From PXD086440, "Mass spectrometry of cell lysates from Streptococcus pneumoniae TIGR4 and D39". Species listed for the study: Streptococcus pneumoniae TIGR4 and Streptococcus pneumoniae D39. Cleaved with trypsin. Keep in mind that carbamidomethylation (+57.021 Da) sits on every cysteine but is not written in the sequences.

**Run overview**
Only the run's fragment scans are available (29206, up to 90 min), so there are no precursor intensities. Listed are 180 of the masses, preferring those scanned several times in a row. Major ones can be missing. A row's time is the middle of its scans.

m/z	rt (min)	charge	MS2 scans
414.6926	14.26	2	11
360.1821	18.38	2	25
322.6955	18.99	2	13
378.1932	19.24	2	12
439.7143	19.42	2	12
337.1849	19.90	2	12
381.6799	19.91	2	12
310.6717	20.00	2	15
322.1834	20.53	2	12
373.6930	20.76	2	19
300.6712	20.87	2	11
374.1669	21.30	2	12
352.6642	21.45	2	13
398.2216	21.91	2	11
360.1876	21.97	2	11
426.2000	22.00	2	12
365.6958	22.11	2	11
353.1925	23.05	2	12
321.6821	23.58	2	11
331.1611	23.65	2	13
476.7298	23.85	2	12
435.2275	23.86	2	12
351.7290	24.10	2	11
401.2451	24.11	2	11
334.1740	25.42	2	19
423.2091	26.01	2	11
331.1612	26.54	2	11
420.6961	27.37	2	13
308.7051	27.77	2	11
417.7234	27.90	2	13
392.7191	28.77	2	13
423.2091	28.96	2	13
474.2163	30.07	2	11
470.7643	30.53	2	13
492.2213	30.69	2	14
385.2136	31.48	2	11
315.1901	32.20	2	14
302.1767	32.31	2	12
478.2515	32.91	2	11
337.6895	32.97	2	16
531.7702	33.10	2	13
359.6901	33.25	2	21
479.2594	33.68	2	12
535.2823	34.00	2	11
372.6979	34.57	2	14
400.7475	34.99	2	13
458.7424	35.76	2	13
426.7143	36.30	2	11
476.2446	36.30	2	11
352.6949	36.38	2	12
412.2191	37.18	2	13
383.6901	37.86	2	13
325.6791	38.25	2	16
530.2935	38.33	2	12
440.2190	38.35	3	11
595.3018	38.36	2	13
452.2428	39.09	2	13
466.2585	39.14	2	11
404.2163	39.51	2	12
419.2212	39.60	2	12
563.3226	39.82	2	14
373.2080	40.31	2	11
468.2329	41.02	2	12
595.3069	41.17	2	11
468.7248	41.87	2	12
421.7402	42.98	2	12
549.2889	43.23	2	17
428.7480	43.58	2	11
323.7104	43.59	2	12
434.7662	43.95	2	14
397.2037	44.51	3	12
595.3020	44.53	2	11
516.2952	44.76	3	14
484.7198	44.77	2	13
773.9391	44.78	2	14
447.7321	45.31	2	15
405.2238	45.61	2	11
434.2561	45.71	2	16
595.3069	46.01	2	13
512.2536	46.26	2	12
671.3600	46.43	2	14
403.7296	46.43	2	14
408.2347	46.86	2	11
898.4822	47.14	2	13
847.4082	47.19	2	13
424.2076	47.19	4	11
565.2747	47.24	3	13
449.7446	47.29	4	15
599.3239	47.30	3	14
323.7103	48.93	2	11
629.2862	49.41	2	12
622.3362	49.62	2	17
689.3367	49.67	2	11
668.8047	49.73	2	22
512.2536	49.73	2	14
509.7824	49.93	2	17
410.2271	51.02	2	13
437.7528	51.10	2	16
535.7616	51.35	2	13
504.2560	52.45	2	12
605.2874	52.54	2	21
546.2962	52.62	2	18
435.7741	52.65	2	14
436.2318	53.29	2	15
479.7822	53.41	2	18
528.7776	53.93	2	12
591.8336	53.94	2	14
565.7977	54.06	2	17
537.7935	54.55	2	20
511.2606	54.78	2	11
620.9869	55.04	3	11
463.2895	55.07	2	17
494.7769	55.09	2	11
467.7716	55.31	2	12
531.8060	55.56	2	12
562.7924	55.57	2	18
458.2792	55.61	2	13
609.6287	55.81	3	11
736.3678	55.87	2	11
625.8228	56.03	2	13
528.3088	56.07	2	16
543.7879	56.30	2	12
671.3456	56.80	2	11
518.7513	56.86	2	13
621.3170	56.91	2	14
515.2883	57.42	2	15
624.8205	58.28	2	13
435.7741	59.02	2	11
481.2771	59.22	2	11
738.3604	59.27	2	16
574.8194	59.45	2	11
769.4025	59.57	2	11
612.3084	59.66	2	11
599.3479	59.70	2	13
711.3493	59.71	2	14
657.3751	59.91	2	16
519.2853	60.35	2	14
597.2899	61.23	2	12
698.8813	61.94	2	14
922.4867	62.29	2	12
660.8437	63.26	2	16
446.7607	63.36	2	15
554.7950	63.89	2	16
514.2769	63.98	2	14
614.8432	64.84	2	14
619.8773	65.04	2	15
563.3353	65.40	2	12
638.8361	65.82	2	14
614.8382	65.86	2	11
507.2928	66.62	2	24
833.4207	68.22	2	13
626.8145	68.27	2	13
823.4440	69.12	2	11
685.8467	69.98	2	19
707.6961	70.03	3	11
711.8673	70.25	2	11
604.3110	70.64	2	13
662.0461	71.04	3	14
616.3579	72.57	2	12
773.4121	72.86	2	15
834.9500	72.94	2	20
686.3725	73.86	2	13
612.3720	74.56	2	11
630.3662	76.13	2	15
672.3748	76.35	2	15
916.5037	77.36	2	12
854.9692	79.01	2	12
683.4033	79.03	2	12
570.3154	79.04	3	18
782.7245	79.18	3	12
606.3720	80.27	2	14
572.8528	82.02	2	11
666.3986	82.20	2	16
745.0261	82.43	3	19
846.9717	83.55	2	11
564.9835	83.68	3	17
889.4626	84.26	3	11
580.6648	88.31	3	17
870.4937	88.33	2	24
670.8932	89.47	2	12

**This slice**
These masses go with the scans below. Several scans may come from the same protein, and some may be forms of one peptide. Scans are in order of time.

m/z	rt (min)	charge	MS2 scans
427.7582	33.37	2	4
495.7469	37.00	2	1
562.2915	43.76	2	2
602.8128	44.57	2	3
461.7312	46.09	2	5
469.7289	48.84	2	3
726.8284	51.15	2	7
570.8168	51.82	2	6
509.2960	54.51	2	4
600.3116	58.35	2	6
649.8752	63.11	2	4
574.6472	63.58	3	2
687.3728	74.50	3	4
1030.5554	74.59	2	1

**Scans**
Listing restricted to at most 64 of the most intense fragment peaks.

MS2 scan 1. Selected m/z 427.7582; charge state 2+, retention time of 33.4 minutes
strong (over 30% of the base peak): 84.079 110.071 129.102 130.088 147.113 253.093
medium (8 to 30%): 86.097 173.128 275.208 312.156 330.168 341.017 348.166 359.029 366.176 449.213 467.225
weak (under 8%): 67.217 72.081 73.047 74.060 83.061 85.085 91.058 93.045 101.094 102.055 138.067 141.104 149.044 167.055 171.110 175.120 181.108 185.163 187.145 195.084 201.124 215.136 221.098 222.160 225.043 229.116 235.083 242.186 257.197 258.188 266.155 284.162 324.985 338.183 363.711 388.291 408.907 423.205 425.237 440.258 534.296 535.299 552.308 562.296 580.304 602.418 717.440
Rank 1: HDITIKK, 0.99
Peak labels:
74.06: T immonium
84.08: K-NH3 immonium
86.10: L/I immonium
110.07: H immonium
129.10: y1-H2O
130.09: y1-NH3
147.11: y1
201.12: internal-DI-CO
229.12: internal-DI
235.08: b2-H2O
242.19: internal-IK
253.09: b2
257.20: y2-H2O
275.21: y2
312.16: internal-DIT-H2O
330.17: internal-DIT
338.18: a3
348.17: b3-H2O
366.18: b3
388.29: y3
449.21: b4-H2O
467.23: b4
562.30: b5-H2O
580.30: b5
602.42: y5

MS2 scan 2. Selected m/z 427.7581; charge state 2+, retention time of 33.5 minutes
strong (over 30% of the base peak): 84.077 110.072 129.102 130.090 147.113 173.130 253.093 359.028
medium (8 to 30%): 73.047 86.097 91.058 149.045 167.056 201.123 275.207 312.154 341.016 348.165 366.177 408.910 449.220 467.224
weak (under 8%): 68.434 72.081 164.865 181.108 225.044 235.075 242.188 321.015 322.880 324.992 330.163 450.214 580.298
Same precursor as scan 1 and at about the same time. Shared peaks include scan 1's b2, b3, b4, y1 and y2.
Rank 1: HDITIKK, 0.99
Peak labels:
86.10: L/I immonium
110.07: H immonium
129.10: y1-H2O
147.11: y1
253.09: b2
275.21: y2
348.17: b3-H2O
366.18: b3
467.22: b4

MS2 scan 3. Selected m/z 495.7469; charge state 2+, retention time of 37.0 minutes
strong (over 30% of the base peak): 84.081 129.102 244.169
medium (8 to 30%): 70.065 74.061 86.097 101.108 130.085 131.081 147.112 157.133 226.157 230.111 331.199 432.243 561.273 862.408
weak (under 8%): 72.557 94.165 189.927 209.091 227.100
Rank 1: KDWETSPK, 0.99
Peak labels:
70.07: P immonium
74.06: T immonium
84.08: K-NH3 immonium
101.11: a1
129.10: y1-H2O
130.09: y1-NH3
147.11: y1
226.16: y2-H2O
227.10: b2-NH3
244.17: y2
331.20: y3
432.24: y4
862.41: y7

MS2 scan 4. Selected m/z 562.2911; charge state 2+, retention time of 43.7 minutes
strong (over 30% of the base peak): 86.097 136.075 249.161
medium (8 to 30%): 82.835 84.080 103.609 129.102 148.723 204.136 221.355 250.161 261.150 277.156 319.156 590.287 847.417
Rank 1: LYSGLNGSANK, 0.60
Peak labels:
84.08: K-NH3 immonium
86.10: L/I immonium
129.10: y1-H2O
136.08: Y immonium
249.16: a2
277.16: b2
590.29: y6
847.42: y9

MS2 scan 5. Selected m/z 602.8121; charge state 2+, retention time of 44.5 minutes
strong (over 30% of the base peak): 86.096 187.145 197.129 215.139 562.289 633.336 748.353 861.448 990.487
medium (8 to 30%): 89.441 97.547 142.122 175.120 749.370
Rank 1: ITELDASQTAR, 0.99
Peak labels:
86.10: L/I immonium
175.12: y1
187.15: a2
197.13: b2-H2O
215.14: b2
562.29: y5
633.34: y6
748.35: y7
861.45: y8
990.49: y9

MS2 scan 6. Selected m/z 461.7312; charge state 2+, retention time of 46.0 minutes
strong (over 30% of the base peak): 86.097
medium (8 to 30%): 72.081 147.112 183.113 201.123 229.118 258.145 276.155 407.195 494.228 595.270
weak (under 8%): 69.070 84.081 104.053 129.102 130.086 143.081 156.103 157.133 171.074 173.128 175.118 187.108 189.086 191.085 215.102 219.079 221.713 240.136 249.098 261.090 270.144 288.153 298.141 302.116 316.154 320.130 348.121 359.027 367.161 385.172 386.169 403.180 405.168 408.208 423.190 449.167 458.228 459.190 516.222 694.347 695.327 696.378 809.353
Rank 1: IDVTSMEK, 0.99
Peak labels:
72.08: V immonium
84.08: K-NH3 immonium
86.10: L/I immonium
104.05: M immonium
129.10: y1-H2O
130.09: y1-NH3
147.11: y1
171.07: internal-TS-H2O
187.11: internal-DV-CO
189.09: internal-TS
191.09: internal-SM-CO
201.12: a2
215.10: internal-DV
219.08: internal-SM
229.12: b2
258.15: y2-H2O
261.09: internal-ME
270.14: internal-VTS-H2O
276.16: y2
288.15: internal-VTS
298.14: y5++
302.12: internal-TSM-H2O
320.13: internal-TSM
348.12: internal-SME
403.18: internal-DVTS
407.20: y3
449.17: internal-TSME
494.23: y4
595.27: y5
694.35: y6

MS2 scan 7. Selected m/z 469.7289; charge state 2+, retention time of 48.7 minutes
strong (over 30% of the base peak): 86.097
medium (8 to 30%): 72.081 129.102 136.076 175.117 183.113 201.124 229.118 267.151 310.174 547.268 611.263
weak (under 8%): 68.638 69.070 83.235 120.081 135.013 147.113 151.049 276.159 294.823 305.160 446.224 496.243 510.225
Compared with scan 6, this peptide measures about 16.00 Da heavier. Shared peaks include scan 6's b2, y1 and y2. Moved by the same mass: scan 6's y4 to 510.23, y5 to 611.26.
Rank 1: IDVTSM(+15.99)EK, 0.99
Peak labels:
72.08: V immonium
86.10: L/I immonium
129.10: y1-H2O
147.11: y1
201.12: a2
229.12: b2
276.16: y2
310.17: b3-H2O
446.22: y4-CH4SO
510.23: y4
611.26: y5

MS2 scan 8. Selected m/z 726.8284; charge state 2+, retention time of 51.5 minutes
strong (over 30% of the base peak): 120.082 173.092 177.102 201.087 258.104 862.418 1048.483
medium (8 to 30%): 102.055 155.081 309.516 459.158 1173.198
Rank 1: AEGFDASEEEIQK, 0.90
Peak labels:
102.06: E immonium
120.08: F immonium
173.09: a2
201.09: b2
258.10: b3
862.42: y7
1048.48: y9

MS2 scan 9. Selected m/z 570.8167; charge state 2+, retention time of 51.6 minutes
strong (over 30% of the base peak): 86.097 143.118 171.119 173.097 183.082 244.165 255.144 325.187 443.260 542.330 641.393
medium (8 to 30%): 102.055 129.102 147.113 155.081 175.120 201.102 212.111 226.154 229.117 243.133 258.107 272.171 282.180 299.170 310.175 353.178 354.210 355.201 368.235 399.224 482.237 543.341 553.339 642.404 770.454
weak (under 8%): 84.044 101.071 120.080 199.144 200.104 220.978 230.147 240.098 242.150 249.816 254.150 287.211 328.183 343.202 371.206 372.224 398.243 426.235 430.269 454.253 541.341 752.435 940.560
Rank 1: EAGLEVVAQPK, 0.99
Peak labels:
84.04: E-H2O immonium
86.10: L/I immonium
101.07: Q immonium
102.06: a1
129.10: y1-H2O
147.11: y1
199.14: internal-VV
200.10: internal-AQ
226.15: y2-H2O
229.12: internal-EV
240.10: b3-H2O
242.15: internal-AGL
243.13: internal-LE
244.17: y2
258.11: b3
299.17: internal-VAQ
353.18: b4-H2O
355.20: y3-NH3
372.22: y3
398.24: internal-VVAQ
399.22: internal-GLEV
426.24: y4-NH3
443.26: y4
542.33: y5
641.39: y6
752.44: y7-H2O

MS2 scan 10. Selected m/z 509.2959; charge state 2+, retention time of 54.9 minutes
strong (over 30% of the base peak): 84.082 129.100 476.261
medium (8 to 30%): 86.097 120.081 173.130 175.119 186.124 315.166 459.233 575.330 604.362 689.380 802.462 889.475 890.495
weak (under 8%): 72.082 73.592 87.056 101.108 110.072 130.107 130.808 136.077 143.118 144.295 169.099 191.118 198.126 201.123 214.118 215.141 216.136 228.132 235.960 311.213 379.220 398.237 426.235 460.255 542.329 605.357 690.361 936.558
Rank 1: KSLNVPGFR, 0.99
Peak labels:
72.08: V immonium
84.08: K-NH3 immonium
86.10: L/I immonium
87.06: N immonium
101.11: a1
120.08: F immonium
173.13: internal-SL-CO
175.12: y1
186.12: internal-NV-CO
198.13: b2-H2O
201.12: internal-SL
214.12: internal-NV
216.14: b2
311.21: b3-H2O
315.17: internal-SLN
426.24: b4-NH3
459.23: y4-NH3
476.26: y4
542.33: b5
575.33: y5
689.38: y6
802.46: y7
889.48: y8

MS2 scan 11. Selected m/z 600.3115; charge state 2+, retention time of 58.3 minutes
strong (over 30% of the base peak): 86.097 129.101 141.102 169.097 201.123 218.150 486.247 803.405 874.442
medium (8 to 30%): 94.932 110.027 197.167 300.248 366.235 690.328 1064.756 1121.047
Rank 1: EVPALDDELAK, 0.99
Peak labels:
86.10: L/I immonium
129.10: y1-H2O
141.10: internal-PA-CO
169.10: internal-PA
201.12: a2
218.15: y2
486.25: y9++
690.33: y6
803.41: y7
874.44: y8

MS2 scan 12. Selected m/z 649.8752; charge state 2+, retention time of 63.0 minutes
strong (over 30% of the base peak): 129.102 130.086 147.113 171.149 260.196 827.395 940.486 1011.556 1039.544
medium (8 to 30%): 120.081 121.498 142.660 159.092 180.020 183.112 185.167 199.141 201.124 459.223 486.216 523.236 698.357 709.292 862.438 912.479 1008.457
Rank 1: ERNNLAELVIK, 0.99
Peak labels:
129.10: y1-H2O
130.09: y1-NH3
147.11: y1
260.20: y2
698.36: b6
827.40: b7
940.49: b8
1011.56: a9
1039.54: b9

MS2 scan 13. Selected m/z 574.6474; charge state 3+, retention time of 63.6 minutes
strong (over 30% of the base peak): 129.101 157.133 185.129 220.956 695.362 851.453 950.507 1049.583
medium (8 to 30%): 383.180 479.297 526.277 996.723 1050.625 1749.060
Rank 1: ALLNNM(+15.99)VVGVSEGFKK, 0.90
Peak labels:
129.10: y1-H2O
157.13: a2
185.13: b2
479.30: y4
695.36: y6
851.45: y8
950.51: y9
1049.58: y10

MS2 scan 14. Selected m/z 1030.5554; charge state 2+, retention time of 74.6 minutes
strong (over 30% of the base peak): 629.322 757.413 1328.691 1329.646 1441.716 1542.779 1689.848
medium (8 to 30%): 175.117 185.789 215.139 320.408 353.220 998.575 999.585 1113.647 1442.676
Rank 1: GVLTFTISQDQIKPELDR, 0.90
Peak labels:
175.12: y1
215.14: internal-LT
353.22: b4-H2O
629.32: y5
757.41: y6
998.58: y8
999.59: y8 iso1
1328.69: y11
1542.78: y13
1689.85: y14

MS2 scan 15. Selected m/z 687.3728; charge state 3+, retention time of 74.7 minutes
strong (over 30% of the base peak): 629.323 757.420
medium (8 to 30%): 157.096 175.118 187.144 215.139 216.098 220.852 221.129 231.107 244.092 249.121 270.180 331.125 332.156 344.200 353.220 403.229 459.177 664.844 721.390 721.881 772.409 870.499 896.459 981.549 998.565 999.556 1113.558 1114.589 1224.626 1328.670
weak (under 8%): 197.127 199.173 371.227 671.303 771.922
Same neutral mass as scan 14, in a different charge state and at about the same time. Recurring here: scan 14's y1, y5, y6, y8 and y11.
Rank 1: GVLTFTISQDQIKPELDR, 0.99
Peak labels:
157.10: b2
175.12: y1
187.14: internal-LT-CO
197.13: internal-LT-H2O
215.14: internal-LT
216.10: internal-SQ
221.13: internal-TF-CO
244.09: internal-QD
249.12: internal-TF
270.18: b3
331.13: internal-SQD
353.22: b4-H2O
371.23: b4
403.23: y3
629.32: y5
664.84: y11++
721.39: y12++
757.42: y6
771.92: y13++
870.50: y7
981.55: y8-NH3
998.57: y8
1224.63: y10-NH3
1328.67: y11

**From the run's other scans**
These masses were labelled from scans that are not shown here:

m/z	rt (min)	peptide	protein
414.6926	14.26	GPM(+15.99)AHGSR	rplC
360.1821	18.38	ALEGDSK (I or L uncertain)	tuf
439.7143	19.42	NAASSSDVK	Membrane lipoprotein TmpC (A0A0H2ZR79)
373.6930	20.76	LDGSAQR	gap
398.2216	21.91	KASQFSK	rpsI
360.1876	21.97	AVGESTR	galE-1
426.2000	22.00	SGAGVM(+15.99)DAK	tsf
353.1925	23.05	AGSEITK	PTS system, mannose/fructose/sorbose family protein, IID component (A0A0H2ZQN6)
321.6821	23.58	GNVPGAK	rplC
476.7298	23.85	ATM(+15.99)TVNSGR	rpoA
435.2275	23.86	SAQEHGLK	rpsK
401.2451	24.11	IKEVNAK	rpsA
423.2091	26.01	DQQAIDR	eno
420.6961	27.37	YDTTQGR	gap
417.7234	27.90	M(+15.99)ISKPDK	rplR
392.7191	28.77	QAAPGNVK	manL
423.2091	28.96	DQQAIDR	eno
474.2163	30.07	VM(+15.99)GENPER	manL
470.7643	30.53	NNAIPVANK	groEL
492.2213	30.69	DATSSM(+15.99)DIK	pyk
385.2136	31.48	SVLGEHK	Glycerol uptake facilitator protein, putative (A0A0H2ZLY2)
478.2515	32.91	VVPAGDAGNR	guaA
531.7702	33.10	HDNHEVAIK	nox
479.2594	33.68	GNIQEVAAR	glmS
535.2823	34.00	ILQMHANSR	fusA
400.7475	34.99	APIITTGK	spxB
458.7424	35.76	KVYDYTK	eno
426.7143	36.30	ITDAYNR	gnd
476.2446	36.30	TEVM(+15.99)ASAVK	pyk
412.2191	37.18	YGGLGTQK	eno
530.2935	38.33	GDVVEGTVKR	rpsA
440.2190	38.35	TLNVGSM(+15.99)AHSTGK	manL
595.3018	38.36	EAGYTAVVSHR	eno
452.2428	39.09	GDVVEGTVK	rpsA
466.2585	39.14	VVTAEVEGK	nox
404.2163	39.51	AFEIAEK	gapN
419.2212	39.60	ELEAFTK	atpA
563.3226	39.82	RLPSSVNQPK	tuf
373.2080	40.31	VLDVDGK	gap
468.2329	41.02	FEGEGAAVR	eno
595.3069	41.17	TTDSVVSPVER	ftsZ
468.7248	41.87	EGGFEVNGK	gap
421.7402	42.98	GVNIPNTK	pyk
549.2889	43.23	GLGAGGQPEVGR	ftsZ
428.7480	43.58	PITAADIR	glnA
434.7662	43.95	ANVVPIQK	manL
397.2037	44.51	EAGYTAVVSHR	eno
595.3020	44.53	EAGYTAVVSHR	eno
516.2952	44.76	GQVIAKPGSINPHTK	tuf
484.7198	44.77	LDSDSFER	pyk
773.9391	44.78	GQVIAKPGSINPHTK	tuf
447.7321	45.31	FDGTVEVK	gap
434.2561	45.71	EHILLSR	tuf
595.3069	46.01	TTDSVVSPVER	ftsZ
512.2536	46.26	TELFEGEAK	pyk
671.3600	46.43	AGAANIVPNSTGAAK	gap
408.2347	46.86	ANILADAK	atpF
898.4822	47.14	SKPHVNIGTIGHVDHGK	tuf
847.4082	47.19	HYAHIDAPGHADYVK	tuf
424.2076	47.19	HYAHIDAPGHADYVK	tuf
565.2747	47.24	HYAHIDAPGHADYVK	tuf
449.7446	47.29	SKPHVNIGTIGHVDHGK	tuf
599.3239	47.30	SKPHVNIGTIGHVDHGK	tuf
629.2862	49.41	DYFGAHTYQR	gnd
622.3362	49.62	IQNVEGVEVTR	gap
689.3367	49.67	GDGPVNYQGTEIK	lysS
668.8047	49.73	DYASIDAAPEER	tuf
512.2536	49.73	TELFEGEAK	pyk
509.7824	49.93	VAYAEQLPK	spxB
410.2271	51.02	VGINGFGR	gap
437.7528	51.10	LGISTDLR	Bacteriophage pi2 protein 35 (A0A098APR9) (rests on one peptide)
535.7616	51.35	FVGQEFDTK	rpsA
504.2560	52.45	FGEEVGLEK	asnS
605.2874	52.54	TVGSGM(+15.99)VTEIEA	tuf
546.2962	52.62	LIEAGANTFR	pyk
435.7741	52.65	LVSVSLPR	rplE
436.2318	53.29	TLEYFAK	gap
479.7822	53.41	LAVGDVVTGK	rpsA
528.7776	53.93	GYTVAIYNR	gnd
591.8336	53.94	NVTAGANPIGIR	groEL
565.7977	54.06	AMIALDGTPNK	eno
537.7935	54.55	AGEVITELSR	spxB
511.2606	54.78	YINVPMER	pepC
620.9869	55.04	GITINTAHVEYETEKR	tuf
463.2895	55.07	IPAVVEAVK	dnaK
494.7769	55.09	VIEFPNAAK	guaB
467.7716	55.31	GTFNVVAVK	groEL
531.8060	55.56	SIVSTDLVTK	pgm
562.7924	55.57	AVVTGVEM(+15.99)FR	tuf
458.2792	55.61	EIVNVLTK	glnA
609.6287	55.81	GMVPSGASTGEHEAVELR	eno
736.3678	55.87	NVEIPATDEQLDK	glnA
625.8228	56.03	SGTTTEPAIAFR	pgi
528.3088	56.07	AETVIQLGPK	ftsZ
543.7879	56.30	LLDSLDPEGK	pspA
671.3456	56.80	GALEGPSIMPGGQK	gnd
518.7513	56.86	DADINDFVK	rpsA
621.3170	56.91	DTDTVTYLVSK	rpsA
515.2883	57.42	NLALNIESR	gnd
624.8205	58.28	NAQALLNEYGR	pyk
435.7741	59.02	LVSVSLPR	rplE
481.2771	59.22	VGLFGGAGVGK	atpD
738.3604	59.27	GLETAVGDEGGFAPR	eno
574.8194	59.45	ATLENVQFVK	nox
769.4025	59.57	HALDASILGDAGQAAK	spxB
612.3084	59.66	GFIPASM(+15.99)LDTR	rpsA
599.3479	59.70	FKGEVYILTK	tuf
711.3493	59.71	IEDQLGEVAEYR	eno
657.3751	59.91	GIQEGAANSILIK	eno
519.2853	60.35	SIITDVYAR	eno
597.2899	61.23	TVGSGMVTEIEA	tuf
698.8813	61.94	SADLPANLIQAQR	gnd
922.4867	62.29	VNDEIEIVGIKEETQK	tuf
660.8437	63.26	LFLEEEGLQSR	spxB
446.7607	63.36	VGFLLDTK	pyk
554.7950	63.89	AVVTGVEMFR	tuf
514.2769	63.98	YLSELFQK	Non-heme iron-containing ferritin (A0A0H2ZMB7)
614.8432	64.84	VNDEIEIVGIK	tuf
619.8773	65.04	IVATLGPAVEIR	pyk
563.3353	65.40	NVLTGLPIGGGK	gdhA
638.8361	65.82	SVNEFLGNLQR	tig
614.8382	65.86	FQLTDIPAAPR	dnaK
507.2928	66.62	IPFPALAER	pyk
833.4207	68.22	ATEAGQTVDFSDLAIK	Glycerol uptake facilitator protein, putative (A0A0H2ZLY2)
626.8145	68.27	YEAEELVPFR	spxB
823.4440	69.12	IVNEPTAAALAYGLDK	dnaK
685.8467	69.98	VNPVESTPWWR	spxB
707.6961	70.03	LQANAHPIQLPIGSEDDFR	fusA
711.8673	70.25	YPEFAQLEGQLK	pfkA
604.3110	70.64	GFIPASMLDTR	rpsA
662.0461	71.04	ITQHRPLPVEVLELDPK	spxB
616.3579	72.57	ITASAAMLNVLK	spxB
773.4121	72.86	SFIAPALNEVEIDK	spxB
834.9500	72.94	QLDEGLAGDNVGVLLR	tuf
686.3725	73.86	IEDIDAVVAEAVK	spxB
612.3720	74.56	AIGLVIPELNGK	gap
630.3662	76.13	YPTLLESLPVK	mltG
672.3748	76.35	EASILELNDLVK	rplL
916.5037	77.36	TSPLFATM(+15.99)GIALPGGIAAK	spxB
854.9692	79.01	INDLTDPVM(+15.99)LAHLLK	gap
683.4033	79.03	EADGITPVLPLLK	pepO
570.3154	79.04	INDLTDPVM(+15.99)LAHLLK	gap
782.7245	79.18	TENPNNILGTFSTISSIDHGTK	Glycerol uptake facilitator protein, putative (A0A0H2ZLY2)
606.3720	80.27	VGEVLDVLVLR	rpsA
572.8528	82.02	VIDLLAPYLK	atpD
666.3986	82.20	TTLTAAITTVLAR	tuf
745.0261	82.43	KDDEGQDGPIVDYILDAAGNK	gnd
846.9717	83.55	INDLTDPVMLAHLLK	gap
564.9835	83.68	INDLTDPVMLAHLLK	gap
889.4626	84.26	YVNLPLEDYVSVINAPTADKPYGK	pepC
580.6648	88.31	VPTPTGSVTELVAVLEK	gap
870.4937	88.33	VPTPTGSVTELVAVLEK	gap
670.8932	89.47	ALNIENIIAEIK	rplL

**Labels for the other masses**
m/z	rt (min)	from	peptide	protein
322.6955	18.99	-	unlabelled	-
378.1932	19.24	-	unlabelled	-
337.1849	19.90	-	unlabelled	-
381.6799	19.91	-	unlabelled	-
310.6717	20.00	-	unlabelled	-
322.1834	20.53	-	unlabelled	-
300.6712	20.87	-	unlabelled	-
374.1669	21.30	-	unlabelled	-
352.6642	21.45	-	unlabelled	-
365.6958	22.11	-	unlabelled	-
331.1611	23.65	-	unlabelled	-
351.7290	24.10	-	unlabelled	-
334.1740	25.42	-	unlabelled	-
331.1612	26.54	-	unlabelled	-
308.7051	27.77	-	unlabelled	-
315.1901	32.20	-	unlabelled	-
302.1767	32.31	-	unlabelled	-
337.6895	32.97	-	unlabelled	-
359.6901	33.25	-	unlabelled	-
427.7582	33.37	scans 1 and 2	HDITIKK	tig
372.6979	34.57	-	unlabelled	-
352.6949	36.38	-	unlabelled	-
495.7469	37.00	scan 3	KDWETSPK	Lipoprotein (A0A0H2UN92)
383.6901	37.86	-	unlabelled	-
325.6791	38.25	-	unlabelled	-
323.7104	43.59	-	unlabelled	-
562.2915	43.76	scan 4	LYSGLNGSANK (uncertain)	Lipoprotein (A0A0H2UN92), if the peptide is right
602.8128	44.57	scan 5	ITELDASQTAR	Lipoprotein (A0A0H2UN92)
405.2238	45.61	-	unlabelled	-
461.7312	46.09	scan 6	IDVTSMEK	tig
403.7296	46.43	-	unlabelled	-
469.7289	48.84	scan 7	IDVTSM(+15.99)EK	tig
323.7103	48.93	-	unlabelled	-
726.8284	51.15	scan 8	AEGFDASEEEIQK	tig
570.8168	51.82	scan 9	EAGLEVVAQPK	tig
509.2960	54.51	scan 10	KSLNVPGFR	tig
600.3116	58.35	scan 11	EVPALDDELAK	tig
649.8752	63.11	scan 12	ERNNLAELVIK	tig
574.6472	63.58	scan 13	ALLNNM(+15.99)VVGVSEGFKK	rplF
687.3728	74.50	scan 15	GVLTFTISQDQIKPELDR	tig
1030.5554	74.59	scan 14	GVLTFTISQDQIKPELDR	tig

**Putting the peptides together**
- Scans 1, 2, 6, 7, 8, 9, 10, 11, 12, 14 and 15: 8 peptides of Trigger factor (tig, Q04M73). These scans cover residues 13-30, 37-45, 82-100, 146-156, 246-256, 370-382 and 409-415 of its 427 residues.
- Scans 3 and 5: 2 peptides of Lipoprotein (SP_0149, A0A0H2UN92). These scans cover residues 189-199 and 245-252 of its 284 residues. Scan 4 may belong here too.